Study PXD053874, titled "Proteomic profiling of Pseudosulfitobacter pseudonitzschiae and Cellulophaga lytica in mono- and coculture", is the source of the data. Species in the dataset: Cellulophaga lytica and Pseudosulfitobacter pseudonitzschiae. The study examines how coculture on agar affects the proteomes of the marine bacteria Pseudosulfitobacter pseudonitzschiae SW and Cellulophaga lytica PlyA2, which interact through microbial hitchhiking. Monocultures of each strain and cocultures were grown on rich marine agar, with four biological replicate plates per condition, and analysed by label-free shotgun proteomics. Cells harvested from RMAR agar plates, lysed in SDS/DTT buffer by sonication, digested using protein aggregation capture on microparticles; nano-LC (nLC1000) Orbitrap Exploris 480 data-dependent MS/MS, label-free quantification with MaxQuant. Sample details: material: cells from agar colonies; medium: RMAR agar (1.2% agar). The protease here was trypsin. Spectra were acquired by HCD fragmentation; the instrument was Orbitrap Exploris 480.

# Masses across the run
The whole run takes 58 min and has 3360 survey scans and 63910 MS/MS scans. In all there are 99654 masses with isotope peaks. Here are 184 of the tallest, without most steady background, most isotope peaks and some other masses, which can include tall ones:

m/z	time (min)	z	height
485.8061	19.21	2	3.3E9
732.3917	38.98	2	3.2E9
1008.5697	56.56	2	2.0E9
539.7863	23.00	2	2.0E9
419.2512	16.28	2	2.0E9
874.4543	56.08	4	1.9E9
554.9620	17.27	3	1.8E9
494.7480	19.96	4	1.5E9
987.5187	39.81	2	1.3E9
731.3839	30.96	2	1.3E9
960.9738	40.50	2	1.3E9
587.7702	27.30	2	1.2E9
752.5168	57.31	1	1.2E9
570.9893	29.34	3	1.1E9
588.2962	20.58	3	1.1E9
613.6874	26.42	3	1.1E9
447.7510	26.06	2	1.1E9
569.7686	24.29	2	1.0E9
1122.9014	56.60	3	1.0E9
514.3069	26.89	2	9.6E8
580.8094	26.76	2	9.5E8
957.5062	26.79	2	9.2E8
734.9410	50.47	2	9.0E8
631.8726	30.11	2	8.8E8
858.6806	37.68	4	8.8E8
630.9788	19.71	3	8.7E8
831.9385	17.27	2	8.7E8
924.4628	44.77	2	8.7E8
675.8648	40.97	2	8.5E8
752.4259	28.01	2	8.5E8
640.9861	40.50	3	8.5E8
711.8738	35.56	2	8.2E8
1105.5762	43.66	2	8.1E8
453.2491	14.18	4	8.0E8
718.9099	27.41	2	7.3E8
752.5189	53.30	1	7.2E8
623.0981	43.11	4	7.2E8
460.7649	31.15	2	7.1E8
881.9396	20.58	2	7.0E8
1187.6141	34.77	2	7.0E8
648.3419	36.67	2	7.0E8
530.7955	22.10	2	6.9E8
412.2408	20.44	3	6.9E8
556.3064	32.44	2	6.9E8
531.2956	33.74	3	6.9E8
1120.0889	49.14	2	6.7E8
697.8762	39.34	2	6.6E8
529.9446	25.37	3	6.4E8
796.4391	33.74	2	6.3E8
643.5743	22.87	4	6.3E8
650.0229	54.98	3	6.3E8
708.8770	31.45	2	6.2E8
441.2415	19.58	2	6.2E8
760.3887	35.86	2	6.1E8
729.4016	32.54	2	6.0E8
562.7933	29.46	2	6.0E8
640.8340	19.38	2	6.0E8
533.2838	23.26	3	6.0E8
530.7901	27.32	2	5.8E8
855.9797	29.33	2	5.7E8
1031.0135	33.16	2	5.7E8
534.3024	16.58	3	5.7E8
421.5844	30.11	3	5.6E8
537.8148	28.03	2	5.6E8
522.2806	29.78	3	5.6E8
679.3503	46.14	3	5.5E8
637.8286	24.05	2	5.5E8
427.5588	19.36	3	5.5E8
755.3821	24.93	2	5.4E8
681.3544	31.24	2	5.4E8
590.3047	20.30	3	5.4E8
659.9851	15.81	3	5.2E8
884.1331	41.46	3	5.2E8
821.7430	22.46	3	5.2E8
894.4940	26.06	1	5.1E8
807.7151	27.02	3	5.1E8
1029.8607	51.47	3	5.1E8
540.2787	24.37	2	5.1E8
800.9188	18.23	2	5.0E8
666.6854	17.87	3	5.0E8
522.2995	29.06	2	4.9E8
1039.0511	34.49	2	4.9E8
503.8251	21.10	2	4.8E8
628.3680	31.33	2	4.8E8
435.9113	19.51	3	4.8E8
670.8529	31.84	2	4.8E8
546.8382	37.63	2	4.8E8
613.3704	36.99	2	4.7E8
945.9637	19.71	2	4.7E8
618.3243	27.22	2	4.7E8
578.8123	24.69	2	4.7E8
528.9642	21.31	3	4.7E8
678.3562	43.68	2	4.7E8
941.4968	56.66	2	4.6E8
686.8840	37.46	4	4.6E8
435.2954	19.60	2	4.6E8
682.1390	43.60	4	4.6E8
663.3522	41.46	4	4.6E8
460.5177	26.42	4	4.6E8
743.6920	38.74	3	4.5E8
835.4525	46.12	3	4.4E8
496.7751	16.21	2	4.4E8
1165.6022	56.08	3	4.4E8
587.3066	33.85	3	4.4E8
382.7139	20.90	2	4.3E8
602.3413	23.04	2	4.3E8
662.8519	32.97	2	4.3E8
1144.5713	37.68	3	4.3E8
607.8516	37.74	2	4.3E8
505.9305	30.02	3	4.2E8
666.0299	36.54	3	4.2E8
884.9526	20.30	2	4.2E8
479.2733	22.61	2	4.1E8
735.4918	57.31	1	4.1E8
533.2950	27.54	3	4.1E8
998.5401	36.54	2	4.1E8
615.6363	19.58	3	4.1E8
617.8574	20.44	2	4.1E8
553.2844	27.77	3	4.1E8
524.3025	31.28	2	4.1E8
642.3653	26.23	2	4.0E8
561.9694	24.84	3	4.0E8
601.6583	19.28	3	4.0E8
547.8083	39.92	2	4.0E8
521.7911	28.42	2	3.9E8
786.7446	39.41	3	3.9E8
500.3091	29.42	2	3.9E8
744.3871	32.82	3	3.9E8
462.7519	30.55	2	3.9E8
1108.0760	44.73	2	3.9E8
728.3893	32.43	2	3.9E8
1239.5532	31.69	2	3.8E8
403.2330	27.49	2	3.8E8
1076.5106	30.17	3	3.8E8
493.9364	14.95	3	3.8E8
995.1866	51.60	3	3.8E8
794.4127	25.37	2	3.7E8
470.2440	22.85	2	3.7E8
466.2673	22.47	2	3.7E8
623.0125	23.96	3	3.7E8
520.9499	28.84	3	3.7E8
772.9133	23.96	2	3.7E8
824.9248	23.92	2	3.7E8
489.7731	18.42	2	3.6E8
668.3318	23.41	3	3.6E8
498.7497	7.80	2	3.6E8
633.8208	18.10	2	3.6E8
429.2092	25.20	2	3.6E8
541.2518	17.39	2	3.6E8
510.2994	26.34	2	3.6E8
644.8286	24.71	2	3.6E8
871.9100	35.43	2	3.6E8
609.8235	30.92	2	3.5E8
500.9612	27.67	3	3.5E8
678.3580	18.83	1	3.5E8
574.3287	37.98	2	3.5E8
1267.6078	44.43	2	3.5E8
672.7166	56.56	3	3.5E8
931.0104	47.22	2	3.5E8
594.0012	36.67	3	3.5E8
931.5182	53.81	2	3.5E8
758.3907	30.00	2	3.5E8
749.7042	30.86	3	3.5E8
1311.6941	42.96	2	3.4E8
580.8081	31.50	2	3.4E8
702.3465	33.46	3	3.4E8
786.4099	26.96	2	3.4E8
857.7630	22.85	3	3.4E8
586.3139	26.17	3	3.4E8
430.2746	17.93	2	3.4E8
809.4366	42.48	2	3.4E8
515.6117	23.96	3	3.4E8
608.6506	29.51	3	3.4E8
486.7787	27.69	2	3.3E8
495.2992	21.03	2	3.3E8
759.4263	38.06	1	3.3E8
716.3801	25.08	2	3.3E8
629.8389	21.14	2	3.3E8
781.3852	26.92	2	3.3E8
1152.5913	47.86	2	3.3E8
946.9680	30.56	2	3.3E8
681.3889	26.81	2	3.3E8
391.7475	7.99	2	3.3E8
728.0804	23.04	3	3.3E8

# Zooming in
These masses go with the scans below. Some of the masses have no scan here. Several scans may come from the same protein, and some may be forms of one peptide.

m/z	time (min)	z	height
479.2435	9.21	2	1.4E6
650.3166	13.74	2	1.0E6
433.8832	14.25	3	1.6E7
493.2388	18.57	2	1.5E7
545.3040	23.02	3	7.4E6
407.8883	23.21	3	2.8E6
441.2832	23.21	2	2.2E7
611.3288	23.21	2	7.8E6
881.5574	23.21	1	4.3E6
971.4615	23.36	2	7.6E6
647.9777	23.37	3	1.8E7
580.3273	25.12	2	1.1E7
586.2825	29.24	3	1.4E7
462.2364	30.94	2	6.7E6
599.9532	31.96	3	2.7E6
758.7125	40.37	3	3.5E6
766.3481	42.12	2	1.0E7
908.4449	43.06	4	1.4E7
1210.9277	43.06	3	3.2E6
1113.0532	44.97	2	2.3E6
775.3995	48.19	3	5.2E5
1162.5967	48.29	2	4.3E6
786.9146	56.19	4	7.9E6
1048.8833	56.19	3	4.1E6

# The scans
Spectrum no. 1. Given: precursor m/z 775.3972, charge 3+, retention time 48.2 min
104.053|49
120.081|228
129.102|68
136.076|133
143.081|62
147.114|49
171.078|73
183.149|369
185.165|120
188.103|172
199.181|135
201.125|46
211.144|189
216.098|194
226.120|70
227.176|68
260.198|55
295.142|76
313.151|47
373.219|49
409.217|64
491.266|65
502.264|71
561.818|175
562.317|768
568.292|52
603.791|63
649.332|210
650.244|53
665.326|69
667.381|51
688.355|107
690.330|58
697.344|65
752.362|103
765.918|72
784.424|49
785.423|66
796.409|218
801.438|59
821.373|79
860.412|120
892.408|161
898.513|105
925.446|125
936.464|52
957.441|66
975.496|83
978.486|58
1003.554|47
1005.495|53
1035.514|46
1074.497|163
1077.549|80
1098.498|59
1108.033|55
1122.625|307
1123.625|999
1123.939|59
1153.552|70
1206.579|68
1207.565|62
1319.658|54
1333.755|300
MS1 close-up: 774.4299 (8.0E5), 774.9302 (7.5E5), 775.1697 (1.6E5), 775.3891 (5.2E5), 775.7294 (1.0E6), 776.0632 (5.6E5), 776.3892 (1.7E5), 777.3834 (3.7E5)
Ranked matches: {"VIPIIEDEYVDLEFGTGC[+71.0371]LK": 0.90}
Marked peaks:
Imm-F	120.081
y1-H2O	129.102
Imm-Y	136.076
y1	147.114
a2	185.165
y2	260.198
y4	491.266
y6	649.332
y7	796.409
y14-H2O^2	821.373
y8	925.446
y10	1153.552

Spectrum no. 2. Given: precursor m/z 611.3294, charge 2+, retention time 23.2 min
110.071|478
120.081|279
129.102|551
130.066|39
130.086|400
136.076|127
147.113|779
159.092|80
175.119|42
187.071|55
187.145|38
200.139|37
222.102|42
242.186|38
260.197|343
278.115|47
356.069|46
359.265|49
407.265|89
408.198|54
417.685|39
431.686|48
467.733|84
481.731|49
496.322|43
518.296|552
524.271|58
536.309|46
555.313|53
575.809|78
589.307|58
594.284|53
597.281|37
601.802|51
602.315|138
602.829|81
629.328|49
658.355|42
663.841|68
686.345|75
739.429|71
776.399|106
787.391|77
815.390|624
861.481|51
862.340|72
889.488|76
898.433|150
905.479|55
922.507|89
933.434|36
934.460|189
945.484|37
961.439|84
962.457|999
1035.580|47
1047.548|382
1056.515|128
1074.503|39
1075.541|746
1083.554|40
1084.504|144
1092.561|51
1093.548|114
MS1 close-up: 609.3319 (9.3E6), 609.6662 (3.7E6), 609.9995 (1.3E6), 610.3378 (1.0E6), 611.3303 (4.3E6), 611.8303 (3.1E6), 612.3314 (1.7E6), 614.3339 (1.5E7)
Ranked matches: {"ADLTREEFLK": 0.99}
Marked peaks:
Imm-F	120.081
y1-H2O	129.102
y1-NH3	130.086
y1	147.113
b2	187.071
y2-H2O	242.186
y2	260.197
y3	407.265
b7^2	408.198
b8^2	481.731
y8^2	518.296
y4	536.309
y9^2	575.809
a6	658.355
b6	686.345
a7	787.391
b7	815.390
y7-NH3	905.479
y7	922.507
a8	934.460
b8	962.457
y8	1035.580
a9	1047.548
b9	1075.541

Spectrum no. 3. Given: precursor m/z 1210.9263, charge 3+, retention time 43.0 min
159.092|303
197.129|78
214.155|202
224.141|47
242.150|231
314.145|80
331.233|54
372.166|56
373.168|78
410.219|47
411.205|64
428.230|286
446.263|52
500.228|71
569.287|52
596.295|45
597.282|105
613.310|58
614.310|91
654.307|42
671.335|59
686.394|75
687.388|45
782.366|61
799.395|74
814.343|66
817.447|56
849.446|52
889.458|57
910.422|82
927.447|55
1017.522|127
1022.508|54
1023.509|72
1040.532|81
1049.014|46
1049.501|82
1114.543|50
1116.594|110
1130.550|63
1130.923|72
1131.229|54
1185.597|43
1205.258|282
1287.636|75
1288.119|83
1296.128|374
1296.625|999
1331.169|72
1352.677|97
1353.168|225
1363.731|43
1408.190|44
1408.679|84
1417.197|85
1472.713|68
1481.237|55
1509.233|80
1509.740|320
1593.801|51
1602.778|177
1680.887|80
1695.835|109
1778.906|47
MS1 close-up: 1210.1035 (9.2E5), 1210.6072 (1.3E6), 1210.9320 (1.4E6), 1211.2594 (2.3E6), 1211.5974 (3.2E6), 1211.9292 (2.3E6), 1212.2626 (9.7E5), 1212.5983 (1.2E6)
Ranked matches: {"QLWWGQQIPAYYFGDGKDDFVVAENKEDALK": 0.99}
Marked peaks:
Imm-W	159.092
a2	214.155
b2-H2O	224.141
b2	242.150
int. GQQ	314.145
y3	331.233
int. WGQ	372.166
int. WW	373.168
b3-H2O	410.219
b3-NH3	411.205
b3	428.230
y4	446.263
int. WGQQ	500.228
b4-H2O	596.295
b4-NH3	597.282
b4	614.310
b5-NH3	654.307
b5	671.335
b6-NH3	782.366
b6	799.395
y7	817.447
y16^2	889.458
b7-NH3	910.422
b7	927.447
y9	1017.522
b8-H2O	1022.508
b8-NH3	1023.509
b8	1040.532
y19^2	1049.014
y10	1116.594
y20^2	1130.550
prec-NH3^3	1205.258
y23^2	1296.128
y23^2+i	1296.625
y24^2	1352.677
y24^2+i	1353.168
y25-NH3^2	1408.190
y27^2	1509.233

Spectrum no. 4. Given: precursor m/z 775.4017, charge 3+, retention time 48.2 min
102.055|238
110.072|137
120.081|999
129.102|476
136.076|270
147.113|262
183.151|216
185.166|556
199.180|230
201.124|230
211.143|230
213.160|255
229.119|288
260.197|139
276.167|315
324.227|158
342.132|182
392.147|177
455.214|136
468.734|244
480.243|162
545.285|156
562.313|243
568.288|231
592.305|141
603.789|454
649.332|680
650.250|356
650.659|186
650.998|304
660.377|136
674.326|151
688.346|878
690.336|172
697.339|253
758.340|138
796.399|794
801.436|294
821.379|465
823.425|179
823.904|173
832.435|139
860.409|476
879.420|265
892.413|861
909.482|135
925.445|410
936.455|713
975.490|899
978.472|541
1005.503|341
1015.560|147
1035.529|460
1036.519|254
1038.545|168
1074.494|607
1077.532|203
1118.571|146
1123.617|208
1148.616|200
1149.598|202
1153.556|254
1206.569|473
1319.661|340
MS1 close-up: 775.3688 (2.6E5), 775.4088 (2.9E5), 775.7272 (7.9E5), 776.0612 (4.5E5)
The same precursor as scan 1 and at about the same time. Recurring here: that scan's y1, y2, y6, y7, y8 and y10.
Ranked matches: {"VIPIIEDEYVDLEFGTGC[+71.0371]LK": 0.90}
Marked peaks:
Imm-E	102.055
Imm-F	120.081
y1-H2O	129.102
Imm-Y	136.076
y1	147.113
a2	185.166
b2	213.160
y2	260.197
int. IPI	324.227
y5	592.305
y6	649.332
int. PIIEDE	697.339
y7	796.399
y14-H2O^2	821.379
b8	909.482
y8	925.445
y9	1038.545
y10	1153.556

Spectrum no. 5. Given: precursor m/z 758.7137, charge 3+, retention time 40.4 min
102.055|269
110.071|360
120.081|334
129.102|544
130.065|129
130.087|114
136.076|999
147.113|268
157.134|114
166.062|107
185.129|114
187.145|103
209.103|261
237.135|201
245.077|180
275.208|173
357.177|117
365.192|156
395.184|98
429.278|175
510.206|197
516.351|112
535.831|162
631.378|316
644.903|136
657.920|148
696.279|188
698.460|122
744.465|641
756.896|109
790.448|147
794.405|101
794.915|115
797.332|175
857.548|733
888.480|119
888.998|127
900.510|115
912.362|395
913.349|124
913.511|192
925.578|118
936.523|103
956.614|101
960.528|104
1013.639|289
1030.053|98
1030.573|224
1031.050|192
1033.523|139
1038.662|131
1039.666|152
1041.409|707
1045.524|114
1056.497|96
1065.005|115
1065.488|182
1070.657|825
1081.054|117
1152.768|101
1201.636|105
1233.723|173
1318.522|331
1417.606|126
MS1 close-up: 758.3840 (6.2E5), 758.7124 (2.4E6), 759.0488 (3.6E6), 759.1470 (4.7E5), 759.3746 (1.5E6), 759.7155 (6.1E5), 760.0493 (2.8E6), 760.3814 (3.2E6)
Ranked matches: {"HAWDWTDEYGGVILDQLKK": 0.99}
Marked peaks:
Imm-E	102.055
Imm-H	110.071
y1-H2O	129.102
y1-NH3	130.087
Imm-Y	136.076
y1	147.113
b2	209.103
int. DE	245.077
y2	275.208
int. LDQ	357.177
b3	395.184
y7^2	429.278
b4	510.206
y4	516.351
y10^2	535.831
y5	631.378
b5	696.279
y6	744.465
b6	797.332
y7	857.548
b7	912.362
y8	956.614
y9	1013.639
y17^2	1033.523
b8	1041.409
y10	1070.657
y11	1233.723
b11	1318.522
b12	1417.606

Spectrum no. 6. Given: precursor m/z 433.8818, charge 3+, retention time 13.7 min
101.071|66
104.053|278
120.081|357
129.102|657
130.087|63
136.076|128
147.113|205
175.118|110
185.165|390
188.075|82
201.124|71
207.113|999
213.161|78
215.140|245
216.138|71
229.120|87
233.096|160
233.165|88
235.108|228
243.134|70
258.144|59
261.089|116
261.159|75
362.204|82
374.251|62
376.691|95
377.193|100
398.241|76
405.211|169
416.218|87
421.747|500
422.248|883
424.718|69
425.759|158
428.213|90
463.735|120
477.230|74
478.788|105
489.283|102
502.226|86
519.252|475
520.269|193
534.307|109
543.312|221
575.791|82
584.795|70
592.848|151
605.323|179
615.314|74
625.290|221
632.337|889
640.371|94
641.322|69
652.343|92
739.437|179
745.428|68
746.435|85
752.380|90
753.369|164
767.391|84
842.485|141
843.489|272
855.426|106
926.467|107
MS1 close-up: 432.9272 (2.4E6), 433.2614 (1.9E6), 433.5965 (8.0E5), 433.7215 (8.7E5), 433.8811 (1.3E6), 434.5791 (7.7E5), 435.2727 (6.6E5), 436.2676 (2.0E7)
Ranked matches: {"MELASKYDSQK": 0.98}
Marked peaks:
Imm-Q	101.071
Imm-M	104.053
y1-H2O	129.102
y1-NH3	130.087
Imm-Y	136.076
y1	147.113
a2	233.096
y2-NH3	258.144
b2	261.089
y3	362.204
y7^2	428.213
y8^2	463.735
y4	477.230
y9^2	520.269
y10-H2O^2	575.791
y10^2	584.795
y7	855.426
y8	926.467

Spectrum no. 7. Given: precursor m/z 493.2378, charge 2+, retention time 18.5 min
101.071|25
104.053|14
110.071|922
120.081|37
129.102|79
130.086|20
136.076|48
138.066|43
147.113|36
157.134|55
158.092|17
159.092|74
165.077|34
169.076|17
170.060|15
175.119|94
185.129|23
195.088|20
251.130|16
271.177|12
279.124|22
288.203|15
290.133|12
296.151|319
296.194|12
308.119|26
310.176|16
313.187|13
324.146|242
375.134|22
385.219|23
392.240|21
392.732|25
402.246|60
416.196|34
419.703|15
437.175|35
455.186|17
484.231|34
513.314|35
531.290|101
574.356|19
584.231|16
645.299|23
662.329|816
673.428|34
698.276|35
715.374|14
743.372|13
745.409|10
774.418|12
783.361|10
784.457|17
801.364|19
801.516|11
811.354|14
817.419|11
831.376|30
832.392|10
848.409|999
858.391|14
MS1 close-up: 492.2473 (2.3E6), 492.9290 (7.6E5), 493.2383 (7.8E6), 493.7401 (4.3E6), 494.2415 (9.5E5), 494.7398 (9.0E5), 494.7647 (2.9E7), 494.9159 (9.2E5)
Ranked matches: {"HWMENIR": 0.99}
Marked peaks:
Imm-M	104.053
Imm-H	110.071
y1-NH3	158.092
Imm-W	159.092
y1	175.119
y2-NH3	271.177
y2	288.203
a2	296.151
b2	324.146
int. MEN	375.134
y3-NH3	385.219
y3	402.246
y6-NH3^2	416.196
b3-H2O	437.175
b3	455.186
prec-H2O^2	484.231
y4	531.290
b4	584.231
y5-NH3	645.299
y5	662.329
b5	698.276
a6	783.361
b6	811.354
y6-NH3	831.376
y6	848.409

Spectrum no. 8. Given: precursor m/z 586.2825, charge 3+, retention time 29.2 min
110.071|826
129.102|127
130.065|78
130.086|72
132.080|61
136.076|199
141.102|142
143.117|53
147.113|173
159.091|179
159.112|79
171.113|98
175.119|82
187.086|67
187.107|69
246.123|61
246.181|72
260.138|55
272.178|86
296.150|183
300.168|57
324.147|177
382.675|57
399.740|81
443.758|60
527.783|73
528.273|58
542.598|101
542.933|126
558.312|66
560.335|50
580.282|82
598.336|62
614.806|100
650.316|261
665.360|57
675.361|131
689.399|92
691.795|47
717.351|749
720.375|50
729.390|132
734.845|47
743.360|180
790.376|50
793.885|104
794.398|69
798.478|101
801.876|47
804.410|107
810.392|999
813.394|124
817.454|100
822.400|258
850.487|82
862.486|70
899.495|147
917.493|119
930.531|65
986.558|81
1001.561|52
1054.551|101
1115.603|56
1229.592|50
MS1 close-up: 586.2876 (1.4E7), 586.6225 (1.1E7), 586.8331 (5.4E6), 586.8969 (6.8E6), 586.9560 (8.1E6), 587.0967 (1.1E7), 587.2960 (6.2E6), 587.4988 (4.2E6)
Ranked matches: {"HWMENIRDWNISR": 0.99}
Marked peaks:
Imm-H	110.071
Imm-W	159.091
y1	175.119
a2	296.150
b2	324.147
prec-H2O^3	580.282
y5	675.361
y11^2	717.351
y6	790.376
y12-NH3^2	801.876
y12^2	810.392

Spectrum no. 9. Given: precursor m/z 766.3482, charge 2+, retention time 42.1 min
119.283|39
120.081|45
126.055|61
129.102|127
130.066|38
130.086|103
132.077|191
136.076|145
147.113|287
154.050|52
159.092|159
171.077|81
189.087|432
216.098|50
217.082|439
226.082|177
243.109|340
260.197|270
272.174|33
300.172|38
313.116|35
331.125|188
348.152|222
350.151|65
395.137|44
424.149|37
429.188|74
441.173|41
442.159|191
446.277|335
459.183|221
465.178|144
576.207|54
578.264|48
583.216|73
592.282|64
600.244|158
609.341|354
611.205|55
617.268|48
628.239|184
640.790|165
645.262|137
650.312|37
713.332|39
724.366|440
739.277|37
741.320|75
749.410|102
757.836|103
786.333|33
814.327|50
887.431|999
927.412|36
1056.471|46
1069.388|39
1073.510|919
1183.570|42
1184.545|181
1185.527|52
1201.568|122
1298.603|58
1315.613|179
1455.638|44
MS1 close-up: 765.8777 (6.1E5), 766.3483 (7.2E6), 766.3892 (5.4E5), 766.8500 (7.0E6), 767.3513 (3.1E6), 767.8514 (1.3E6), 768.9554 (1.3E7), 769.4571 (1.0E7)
Ranked matches: {"SENQWYDYWLK": 0.99}
Marked peaks:
y1-H2O	129.102
y1-NH3	130.086
Imm-Y	136.076
y1	147.113
Imm-W	159.092
a2	189.087
b2	217.082
int. NQ	243.109
y2	260.197
int. WL-CO	272.174
int. WL	300.172
b3-H2O	313.116
b3	331.125
int. WY	350.151
int. NQW	429.188
b4-H2O	441.173
b4-NH3	442.159
y3	446.277
b4	459.183
int. WYD	465.178
int. DYWL	578.264
y8-H2O^2	592.282
y4	609.341
a5	617.268
b5-NH3	628.239
b5	645.262
y5	724.366
prec-NH3^2	757.836
y6	887.431
b8-NH3	1069.388
y7	1073.510
y8-NH3	1184.545
y8	1201.568
y9	1315.613

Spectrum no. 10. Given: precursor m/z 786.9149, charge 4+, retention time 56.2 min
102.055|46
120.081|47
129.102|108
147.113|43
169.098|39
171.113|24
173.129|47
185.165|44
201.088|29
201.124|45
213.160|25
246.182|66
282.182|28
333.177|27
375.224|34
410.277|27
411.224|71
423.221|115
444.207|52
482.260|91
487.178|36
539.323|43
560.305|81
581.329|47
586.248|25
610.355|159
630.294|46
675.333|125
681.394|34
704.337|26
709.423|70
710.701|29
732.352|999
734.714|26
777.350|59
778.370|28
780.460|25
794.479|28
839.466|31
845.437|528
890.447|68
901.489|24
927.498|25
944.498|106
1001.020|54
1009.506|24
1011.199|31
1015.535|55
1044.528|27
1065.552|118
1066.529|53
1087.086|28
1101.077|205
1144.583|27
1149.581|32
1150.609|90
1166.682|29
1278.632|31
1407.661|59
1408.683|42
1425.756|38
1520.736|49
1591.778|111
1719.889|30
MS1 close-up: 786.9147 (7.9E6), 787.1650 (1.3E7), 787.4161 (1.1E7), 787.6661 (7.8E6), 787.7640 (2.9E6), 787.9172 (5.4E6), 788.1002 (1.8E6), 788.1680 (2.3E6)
Ranked matches: {"LSDQWFLKMEELAKPAIEAVLGDNAEVK": 0.99}
Marked peaks:
Imm-E	102.055
Imm-F	120.081
y1-H2O	129.102
y1	147.113
int. PA	169.098
int. AV	171.113
a2	173.129
int. VL-CO	185.165
int. EA	201.088
b2	201.124
int. VL	213.160
y2	246.182
int. PAI	282.182
y3	375.224
int. LAKP	410.277
int. PAIE	411.224
y8^2	423.221
b4	444.207
int. PAIEA	482.260
y5	560.305
int. PAIEAV	581.329
b5	630.294
y6	675.333
b11^2	704.337
b18^3	710.701
y7	732.352
b6	777.350
y8	845.437
b7	890.447
y9	944.498
b17^2	1001.020
y27^3	1011.199
y10	1015.535
b18^2	1065.552
b19^2	1101.077
y11	1144.583
b9	1149.581
b20^2	1150.609
b10	1278.632
b11	1407.661
y14	1425.756
b12	1520.736
b13	1591.778
b14	1719.889

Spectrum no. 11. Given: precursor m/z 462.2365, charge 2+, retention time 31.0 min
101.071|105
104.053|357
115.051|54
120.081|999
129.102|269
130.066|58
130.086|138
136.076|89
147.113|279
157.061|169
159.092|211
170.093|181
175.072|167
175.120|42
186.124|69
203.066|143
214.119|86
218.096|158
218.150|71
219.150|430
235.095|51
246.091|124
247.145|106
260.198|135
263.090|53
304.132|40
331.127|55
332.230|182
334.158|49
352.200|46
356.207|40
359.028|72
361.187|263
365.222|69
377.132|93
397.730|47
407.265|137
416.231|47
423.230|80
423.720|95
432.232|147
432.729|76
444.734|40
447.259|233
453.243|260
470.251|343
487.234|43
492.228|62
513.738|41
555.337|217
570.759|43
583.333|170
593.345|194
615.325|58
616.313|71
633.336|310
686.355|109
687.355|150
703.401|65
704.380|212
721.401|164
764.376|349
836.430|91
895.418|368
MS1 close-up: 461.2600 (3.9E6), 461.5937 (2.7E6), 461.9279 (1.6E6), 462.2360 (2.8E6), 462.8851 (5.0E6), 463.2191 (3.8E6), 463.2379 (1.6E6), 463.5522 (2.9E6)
Ranked matches: {"SDQWFLK": 0.99}
Marked peaks:
Imm-Q	101.071
Imm-F	120.081
y1-H2O	129.102
y1-NH3	130.086
y1	147.113
Imm-W	159.092
a2	175.072
b2	203.066
y2	260.198
b3	331.127
y3	407.265
y4	593.345
y5-NH3	704.380
y5	721.401
y6	836.430

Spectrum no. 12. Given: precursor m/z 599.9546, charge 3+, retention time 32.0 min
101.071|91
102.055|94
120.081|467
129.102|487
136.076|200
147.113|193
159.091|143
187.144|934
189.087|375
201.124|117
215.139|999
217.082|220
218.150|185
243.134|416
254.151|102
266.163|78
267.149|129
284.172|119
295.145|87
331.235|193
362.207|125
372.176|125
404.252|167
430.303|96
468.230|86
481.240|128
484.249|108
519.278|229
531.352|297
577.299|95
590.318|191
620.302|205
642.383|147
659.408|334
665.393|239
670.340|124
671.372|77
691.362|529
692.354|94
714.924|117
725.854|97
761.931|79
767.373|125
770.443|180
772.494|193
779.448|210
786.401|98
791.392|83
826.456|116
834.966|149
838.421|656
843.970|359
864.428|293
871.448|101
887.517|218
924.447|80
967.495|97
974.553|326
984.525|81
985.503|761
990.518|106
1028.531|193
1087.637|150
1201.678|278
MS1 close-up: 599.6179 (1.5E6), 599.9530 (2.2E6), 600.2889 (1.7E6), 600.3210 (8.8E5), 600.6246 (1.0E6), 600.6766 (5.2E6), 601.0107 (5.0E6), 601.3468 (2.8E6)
Ranked matches: no reliable match

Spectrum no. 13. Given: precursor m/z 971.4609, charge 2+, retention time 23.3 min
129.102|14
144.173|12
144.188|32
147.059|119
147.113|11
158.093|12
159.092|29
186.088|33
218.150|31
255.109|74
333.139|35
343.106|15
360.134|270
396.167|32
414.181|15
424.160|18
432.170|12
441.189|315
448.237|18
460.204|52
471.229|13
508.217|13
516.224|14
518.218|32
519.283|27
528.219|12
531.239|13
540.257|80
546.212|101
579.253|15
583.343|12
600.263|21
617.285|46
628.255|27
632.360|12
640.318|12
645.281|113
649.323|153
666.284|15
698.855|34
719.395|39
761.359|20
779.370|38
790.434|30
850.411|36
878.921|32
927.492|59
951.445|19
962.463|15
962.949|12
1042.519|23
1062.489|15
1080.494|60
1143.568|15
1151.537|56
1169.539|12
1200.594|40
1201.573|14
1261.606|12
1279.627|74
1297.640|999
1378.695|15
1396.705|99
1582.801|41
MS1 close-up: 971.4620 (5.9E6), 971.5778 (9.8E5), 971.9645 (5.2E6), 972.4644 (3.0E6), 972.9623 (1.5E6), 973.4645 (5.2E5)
Ranked matches: {"NAC[+71.0371]WVPGTDHASIATEAK": 0.90}
Marked peaks:
y1-H2O	129.102
y1	147.113
a2	158.093
Imm-W	159.092
b2	186.088
y2	218.150
b3-NH3	343.106
b3	360.134
int. AC[+71.0371]W	432.170
y4	448.237
int. C[+71.0371]WV	460.204
int. PGTDH	508.217
a4	518.218
y5	519.283
int. AC[+71.0371]WV	531.239
b4	546.212
int. PGTDHA	579.253
a5	617.285
b5-NH3	628.255
y6	632.360
y13-H2O^2	640.318
b5	645.281
y13^2	649.323
y14^2	698.855
y7	719.395
y8	790.434
y16^2	878.921
y9	927.492
prec-H2O^2	962.463
prec-NH3^2	962.949
y10	1042.519
y11	1143.568
y12	1200.594
y13-H2O	1279.627
y13	1297.640
y14-H2O	1378.695
y14	1396.705
y15	1582.801

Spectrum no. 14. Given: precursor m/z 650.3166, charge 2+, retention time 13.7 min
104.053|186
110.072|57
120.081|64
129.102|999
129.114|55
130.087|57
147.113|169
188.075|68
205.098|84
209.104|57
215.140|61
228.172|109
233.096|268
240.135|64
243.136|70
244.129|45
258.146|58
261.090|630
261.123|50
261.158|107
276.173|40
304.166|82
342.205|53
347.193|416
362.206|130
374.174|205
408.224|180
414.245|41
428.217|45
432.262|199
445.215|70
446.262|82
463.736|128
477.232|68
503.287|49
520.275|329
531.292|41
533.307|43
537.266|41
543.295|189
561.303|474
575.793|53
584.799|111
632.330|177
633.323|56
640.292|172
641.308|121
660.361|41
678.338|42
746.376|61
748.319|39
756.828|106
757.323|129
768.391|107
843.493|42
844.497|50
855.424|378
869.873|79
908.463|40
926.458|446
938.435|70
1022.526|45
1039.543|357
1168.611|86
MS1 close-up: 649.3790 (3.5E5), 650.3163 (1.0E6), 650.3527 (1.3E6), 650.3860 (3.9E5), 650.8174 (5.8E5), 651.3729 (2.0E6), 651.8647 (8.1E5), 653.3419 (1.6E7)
Same neutral mass as scan 6, in a different charge state and at about the same time. The peaks in common include scan 6's y3, y4, y7, y7^2, y8, y8^2, y9^2 and y10^2.
Ranked matches: {"MELASKYDSQK": 0.99}
Marked peaks:
Imm-M	104.053
y1-H2O	129.102
y1-NH3	130.087
y1	147.113
int. EL-CO	215.140
a2	233.096
int. EL	243.136
y2-NH3	258.146
b2	261.090
y3	362.206
b3	374.174
y7^2	428.217
b4	445.215
y8^2	463.736
y4	477.232
y9^2	520.275
y10-H2O^2	575.793
y10^2	584.799
y5	640.292
prec-H2O^2	641.308
y6	768.391
y7	855.424
y8-H2O	908.463
y8	926.458
b8	938.435
y9-NH3	1022.526
y9	1039.543

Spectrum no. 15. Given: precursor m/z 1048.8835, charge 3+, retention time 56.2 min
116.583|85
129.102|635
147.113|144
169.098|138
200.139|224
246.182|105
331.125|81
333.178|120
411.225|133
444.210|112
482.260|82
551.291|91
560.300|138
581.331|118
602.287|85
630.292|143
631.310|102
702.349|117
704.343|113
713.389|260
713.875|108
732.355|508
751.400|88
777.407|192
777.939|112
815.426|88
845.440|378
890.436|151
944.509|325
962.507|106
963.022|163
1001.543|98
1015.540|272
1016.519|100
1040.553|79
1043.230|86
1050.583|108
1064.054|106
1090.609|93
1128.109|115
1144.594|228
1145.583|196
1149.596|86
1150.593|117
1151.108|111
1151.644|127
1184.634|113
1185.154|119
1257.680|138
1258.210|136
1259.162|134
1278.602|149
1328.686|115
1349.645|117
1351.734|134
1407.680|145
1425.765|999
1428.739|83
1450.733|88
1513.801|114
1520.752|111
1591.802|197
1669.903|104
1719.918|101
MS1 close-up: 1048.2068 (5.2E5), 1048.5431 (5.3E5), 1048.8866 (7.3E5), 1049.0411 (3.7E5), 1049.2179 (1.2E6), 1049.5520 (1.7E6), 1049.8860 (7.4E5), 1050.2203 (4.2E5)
Same neutral mass as scan 10, in a different charge state and at about the same time. Recurring here: that scan's y2, y5, y7, y8, y9, y10, y11 and y14.
Ranked matches: {"LSDQWFLKMEELAKPAIEAVLGDNAEVK": 0.99}
Marked peaks:
y1-H2O	129.102
y1	147.113
int. PA	169.098
int. AK	200.139
y2	246.182
int. SDQ	331.125
int. PAIE	411.225
b4	444.210
int. PAIEA	482.260
y5	560.300
int. PAIEAV	581.331
b5	630.292
b10-NH3^2	631.310
b11^2	704.343
y14^2	713.389
y7	732.355
y8	845.440
b7	890.436
y9	944.509
y10	1015.540
y20^2	1064.054
y21^2	1128.109
y11	1144.594
b9	1149.596
b20^2	1150.593
y22^2	1184.634
y12	1257.680
b10	1278.602
y13	1328.686
b11	1407.680
y14	1425.765
b12	1520.752
b13	1591.802

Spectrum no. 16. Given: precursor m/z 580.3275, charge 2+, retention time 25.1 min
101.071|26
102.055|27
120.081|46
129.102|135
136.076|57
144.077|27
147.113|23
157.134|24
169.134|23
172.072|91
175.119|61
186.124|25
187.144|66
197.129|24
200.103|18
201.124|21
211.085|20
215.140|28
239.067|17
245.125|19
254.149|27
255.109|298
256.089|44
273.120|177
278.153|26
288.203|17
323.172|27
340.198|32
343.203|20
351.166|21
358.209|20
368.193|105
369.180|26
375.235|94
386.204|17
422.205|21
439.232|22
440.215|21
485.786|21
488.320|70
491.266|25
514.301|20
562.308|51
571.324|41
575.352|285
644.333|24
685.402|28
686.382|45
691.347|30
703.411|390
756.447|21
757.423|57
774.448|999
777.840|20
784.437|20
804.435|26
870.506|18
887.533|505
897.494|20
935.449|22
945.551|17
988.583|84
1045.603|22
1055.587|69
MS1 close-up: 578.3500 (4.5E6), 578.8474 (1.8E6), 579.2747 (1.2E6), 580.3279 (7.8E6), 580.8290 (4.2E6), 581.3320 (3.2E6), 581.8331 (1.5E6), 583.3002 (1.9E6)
Ranked matches: {"GNTLATAKDLR": 0.75}
Marked peaks:
a2	144.077
b2	172.072
y1	175.119
int. TL-CO	187.144
int. TL-H2O	197.129
int. TL	215.140
a3	245.125
b3-H2O	255.109
b3	273.120
y2	288.203
y6-H2O^2	343.203
a4	358.209
b4-H2O	368.193
b4-NH3	369.180
b4	386.204
b5-H2O	439.232
b5-NH3	440.215
y9-H2O^2	485.786
y4-NH3	514.301
prec-H2O^2	571.324
y6-H2O	685.402
y6-NH3	686.382
y6	703.411
b8	757.423
y7	774.448
y8-NH3	870.506
y8	887.533
y9	988.583

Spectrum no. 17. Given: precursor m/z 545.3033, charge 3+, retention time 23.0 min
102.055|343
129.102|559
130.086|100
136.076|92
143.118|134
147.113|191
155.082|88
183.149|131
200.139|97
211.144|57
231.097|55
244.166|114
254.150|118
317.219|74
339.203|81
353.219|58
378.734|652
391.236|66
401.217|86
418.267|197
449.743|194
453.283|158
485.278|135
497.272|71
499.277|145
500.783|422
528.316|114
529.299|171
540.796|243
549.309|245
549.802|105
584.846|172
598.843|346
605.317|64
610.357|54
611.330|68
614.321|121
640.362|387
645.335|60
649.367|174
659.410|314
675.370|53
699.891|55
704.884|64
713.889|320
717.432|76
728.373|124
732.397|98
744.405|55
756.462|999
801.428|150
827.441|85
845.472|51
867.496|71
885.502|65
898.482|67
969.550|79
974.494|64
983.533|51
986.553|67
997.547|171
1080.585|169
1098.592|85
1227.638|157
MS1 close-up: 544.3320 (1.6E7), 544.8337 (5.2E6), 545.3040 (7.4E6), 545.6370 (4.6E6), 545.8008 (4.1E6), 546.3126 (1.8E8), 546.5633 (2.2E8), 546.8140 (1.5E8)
Relative to scan 2, the neutral mass is about 412.24 Da heavier. The peaks in common include that scan's y1. Shifted by that mass, divided by the ion's charge: that scan's b6 to 1098.592 (b10 here), b7 to 1227.638 (b11 here), b7^2 to 614.321 (b11^2 here).
Ranked matches: {"GINKADLTREEFLK": 0.99}
Marked peaks:
Imm-E	102.055
y1-H2O	129.102
y1-NH3	130.086
a2	143.118
y1	147.113
b9^2	485.278
b10-H2O^2	540.796
b10^2	549.802
b11-H2O^2	605.317
y10^2	611.330
b11^2	614.321
y11^2	675.370
y12^2	732.397
b13^2	744.405
b9	969.550
b10-H2O	1080.585
b10	1098.592
b11	1227.638

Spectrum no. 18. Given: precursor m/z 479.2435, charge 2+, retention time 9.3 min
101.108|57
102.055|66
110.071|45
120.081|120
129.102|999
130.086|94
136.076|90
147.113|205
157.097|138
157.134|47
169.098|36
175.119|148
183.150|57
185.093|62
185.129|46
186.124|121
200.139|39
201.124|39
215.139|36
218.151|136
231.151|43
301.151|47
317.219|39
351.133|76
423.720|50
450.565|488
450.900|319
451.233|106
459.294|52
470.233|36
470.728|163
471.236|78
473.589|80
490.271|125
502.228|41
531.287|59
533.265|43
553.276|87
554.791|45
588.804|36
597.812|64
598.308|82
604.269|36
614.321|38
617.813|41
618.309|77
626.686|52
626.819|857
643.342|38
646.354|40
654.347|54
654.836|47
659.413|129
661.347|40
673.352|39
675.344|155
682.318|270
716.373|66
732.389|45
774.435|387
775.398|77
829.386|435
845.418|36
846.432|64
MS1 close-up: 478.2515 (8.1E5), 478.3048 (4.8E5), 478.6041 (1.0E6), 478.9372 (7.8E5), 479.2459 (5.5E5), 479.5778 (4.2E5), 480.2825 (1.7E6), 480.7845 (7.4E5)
Ranked matches: {"KFENTYR": 0.95}
Marked peaks:
a1	101.108
Imm-E	102.055
Imm-F	120.081
Imm-Y	136.076
y1	175.119
prec-H2O^2	470.233
prec-NH3^2	470.728
b4-NH3	502.228
y4	553.276
y5	682.318
y6	829.386

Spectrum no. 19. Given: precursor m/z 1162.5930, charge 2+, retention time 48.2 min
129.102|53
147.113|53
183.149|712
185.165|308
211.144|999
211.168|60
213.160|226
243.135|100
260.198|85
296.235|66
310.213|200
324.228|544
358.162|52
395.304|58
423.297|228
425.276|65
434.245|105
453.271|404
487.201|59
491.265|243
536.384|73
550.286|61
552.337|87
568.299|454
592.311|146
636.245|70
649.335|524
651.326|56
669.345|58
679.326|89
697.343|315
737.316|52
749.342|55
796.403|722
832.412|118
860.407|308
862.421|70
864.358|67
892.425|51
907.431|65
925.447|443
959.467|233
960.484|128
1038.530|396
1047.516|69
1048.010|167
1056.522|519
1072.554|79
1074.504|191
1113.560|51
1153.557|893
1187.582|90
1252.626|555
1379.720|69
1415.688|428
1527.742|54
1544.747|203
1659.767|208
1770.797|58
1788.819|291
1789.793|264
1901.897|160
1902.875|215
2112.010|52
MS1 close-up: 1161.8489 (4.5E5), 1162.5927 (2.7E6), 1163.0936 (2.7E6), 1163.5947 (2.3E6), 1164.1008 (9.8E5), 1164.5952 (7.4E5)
The same neutral mass as scan 1, at another charge and at about the same time. Shared peaks include that scan's y1, y2, y4, y6, y7, y8 and y10.
Ranked matches: {"VIPIIEDEYVDLEFGTGC[+71.0371]LK": 0.90}
Marked peaks:
y1-H2O	129.102
y1	147.113
int. IP-CO	183.149
a2	185.165
int. IP	211.144
b2	213.160
int. IE	243.135
y2	260.198
b3	310.213
int. IPI	324.228
int. IED	358.162
a4	395.304
b4	423.297
y3	434.245
int. PIIE	453.271
int. IEDE	487.201
y4	491.265
b5	536.384
int. PIIED	568.299
y5	592.311
y6	649.335
int. PIIEDE	697.343
y7	796.403
y8-H2O	907.431
y8	925.447
y9	1038.530
y18-H2O^2	1047.516
y18-NH3^2	1048.010
y18^2	1056.522
b9	1072.554
y10	1153.557
y11	1252.626
y12	1415.688
y13	1544.747
y14	1659.767
y15-H2O	1770.797
y15	1788.819
y16	1901.897
y18	2112.010

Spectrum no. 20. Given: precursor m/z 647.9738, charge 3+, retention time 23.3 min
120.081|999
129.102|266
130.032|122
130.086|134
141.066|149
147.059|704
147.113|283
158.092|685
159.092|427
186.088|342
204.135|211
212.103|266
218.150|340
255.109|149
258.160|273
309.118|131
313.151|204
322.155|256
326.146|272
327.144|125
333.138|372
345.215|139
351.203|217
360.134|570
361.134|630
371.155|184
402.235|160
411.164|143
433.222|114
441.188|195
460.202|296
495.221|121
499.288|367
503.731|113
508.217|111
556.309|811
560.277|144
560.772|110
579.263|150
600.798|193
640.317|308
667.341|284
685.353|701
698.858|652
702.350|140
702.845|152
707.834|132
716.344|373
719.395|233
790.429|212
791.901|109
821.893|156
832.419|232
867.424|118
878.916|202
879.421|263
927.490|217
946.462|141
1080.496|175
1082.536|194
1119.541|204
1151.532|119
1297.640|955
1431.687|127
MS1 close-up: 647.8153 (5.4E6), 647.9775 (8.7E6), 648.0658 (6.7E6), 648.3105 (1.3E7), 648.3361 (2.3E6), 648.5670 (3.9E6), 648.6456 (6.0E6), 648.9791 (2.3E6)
The same neutral mass as scan 13, in a different charge state and at about the same time. Recurring here: scan 13's y1, y2, y7, y8, y9, y13, y14^2 and y16^2.
Ranked matches: {"NAC[+71.0371]WVPGTDHASIATEAK": 0.90}
Marked peaks:
y1-H2O	129.102
y1-NH3	130.086
y1	147.113
a2	158.092
Imm-W	159.092
b2	186.088
y2	218.150
b3	360.134
int. PGTD	371.155
int. GTDH	411.164
int. C[+71.0371]WV	460.202
int. PGTDH	508.217
y12^2	600.798
y13-H2O^2	640.317
y14^2	698.858
y7	719.395
y8	790.429
y15^2	791.901
y16^2	878.916
y16^2+i	879.421
y9	927.490
y13	1297.640
Probable co-eluting peptide: WYNKYHNLPSGAPNNFEGPGPTK/4 at m/z 647.82, with y3 345.215, y4 402.235, y5 499.288, y6 556.309, y7 685.353, y8 832.419, y9 946.462, b8 1119.541, b12 1431.687

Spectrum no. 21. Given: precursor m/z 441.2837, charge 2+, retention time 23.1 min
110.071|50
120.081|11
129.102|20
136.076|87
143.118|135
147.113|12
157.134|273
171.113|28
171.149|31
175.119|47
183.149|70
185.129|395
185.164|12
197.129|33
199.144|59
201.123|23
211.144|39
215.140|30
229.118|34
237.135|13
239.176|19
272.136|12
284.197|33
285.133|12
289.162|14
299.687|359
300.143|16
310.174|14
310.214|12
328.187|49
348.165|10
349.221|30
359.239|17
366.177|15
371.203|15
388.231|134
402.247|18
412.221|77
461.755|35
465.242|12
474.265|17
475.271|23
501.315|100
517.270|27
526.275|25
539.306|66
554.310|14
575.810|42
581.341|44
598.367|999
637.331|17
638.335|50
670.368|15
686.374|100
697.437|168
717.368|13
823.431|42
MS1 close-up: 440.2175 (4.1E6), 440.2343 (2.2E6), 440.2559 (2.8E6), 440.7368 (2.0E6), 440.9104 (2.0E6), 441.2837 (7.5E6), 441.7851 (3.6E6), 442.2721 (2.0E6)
Ranked matches: {"AIVPIVNR": 0.99}
Marked peaks:
a2	157.134
y1	175.119
int. PI-CO	183.149
b2	185.129
int. VP	197.129
int. PI	211.144
y2-NH3	272.136
b3	284.197
y2	289.162
y5^2	299.687
int. IVP	310.214
y6^2	349.221
y3-NH3	371.203
y3	388.231
y4	501.315
y5-NH3	581.341
y5	598.367
y6	697.437
Probable co-eluting peptide: GLVEVHFHNLR/3 at m/z 440.91, with b2 171.113, y3 402.247, y4 539.306, y5 686.374, y6 823.431

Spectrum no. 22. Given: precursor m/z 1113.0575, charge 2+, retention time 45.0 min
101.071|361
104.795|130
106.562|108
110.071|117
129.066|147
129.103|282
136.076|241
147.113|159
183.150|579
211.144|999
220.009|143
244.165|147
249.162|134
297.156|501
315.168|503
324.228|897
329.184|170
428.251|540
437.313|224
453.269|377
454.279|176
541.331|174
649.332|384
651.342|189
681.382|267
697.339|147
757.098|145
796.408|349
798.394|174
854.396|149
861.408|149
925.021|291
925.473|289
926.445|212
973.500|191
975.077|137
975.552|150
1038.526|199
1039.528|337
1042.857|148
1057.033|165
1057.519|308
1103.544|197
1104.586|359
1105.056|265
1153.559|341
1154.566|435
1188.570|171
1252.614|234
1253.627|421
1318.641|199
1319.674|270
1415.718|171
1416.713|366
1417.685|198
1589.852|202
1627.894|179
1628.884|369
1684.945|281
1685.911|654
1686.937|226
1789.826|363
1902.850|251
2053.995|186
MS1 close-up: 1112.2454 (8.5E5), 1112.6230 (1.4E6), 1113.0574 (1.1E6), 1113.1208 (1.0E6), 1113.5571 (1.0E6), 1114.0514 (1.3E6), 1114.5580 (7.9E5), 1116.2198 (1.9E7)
Relative to scan 1, the neutral mass is about 99.07 Da lighter. Shared peaks include that scan's y1, y6, y7 and y10.
Ranked matches: {"IPIIEDEYVDLEFGTGC[+71.0371]LK": 0.90}
Marked peaks:
y1-H2O	129.103
Imm-Y	136.076
y1	147.113
a2	183.150
b2	211.144
b3	324.228
b4	437.313
int. PIIE	453.269
y6	649.332
b6	681.382
int. PIIEDE	697.339
y7	796.408
b8	973.500
y9	1038.526
y10	1153.559
y10+i	1154.566
y11	1252.614

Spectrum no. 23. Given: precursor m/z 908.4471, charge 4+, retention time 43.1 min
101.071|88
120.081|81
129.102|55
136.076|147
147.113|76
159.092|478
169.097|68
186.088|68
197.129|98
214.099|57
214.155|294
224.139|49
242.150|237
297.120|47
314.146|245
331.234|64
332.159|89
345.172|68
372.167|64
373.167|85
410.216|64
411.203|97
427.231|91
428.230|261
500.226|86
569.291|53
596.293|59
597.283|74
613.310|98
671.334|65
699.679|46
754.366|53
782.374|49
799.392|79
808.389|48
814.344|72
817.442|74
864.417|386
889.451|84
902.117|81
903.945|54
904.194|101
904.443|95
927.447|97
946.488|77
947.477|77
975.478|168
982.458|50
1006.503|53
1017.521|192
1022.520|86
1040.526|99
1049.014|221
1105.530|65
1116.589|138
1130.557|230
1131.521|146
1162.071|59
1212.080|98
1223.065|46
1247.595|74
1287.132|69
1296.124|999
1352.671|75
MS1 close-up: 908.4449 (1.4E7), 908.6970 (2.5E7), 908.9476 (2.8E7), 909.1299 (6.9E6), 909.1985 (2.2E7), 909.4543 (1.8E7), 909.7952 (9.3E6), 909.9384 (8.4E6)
The same neutral mass as scan 3, at another charge and at about the same time. The peaks in common include scan 3's y7, y9, y10, y16^2, y19^2, y20^2, y23^2 and y24^2.
Ranked matches: {"QLWWGQQIPAYYFGDGKDDFVVAENKEDALK": 0.99}
Marked peaks:
a1	101.071
Imm-F	120.081
y1-H2O	129.102
Imm-Y	136.076
y1	147.113
Imm-W	159.092
int. PA	169.097
int. GQ	186.088
a2	214.155
b2-H2O	224.139
b2	242.150
int. GQQ	314.146
y3	331.234
int. PAY	332.159
int. WW-CO	345.172
int. WGQ	372.167
int. WW	373.167
b3-H2O	410.216
b3-NH3	411.203
int. GQQI	427.231
b3	428.230
int. WGQQ	500.226
b4-H2O	596.293
b4-NH3	597.283
b5	671.334
y19^3	699.679
b6-NH3	782.374
b6	799.392
y21^3	808.389
y7	817.442
y23^3	864.417
y16^2	889.451
y24^3	902.117
prec-H2O^4	903.945
prec-NH3^4	904.194
prec-NH3^4+i	904.443
b7	927.447
y8	946.488
y18^2	975.478
y27^3	1006.503
y9	1017.521
b8-H2O	1022.520
b8	1040.526
y19^2	1049.014
y10	1116.589
y20^2	1130.557
y21^2	1212.080
y22^2	1247.595
y23-H2O^2	1287.132
y23^2	1296.124
y24^2	1352.671

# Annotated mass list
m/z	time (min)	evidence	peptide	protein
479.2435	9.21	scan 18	KFENTYR	valS
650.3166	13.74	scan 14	MELASKYDSQK	valS
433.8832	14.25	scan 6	MELASKYDSQK	valS
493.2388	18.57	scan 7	HWMENIR	valS
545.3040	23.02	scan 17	GINKADLTREEFLK	valS
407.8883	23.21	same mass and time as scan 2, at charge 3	ADLTREEFLK	valS
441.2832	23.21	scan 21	AIVPIVNR	valS
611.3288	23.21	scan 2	ADLTREEFLK	valS
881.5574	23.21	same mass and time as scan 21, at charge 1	AIVPIVNR	valS
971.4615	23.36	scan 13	NAC[+71.0371]WVPGTDHASIATEAK	valS
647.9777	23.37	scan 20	NAC[+71.0371]WVPGTDHASIATEAK	valS
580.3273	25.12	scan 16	GNTLATAKDLR (uncertain)	-
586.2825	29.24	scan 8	HWMENIRDWNISR	valS
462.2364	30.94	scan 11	SDQWFLK	valS
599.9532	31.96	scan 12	not assigned	-
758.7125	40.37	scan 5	HAWDWTDEYGGVILDQLKK	valS
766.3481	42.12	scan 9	SENQWYDYWLK	valS
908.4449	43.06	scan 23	QLWWGQQIPAYYFGDGKDDFVVAENKEDALK	valS
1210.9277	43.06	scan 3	QLWWGQQIPAYYFGDGKDDFVVAENKEDALK	valS
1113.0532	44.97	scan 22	IPIIEDEYVDLEFGTGC[+71.0371]LK	valS
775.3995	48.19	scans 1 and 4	VIPIIEDEYVDLEFGTGC[+71.0371]LK	valS
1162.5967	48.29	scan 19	VIPIIEDEYVDLEFGTGC[+71.0371]LK	valS
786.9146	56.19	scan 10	LSDQWFLKMEELAKPAIEAVLGDNAEVK	valS
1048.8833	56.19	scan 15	LSDQWFLKMEELAKPAIEAVLGDNAEVK	valS

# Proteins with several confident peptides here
- Scans 1, 2, 3, 4, 5, 6, 7, 8, 9, 10, 11, 13, 14, 15, 17, 18, 19, 20, 21, 22 and 23: 15 peptides of Valine--tRNA ligase (valS, F0RAM1). These scans cover residues 1-22, 73-90, 99-131, 244-271, 354-381 and 386-436 of its 877 residues.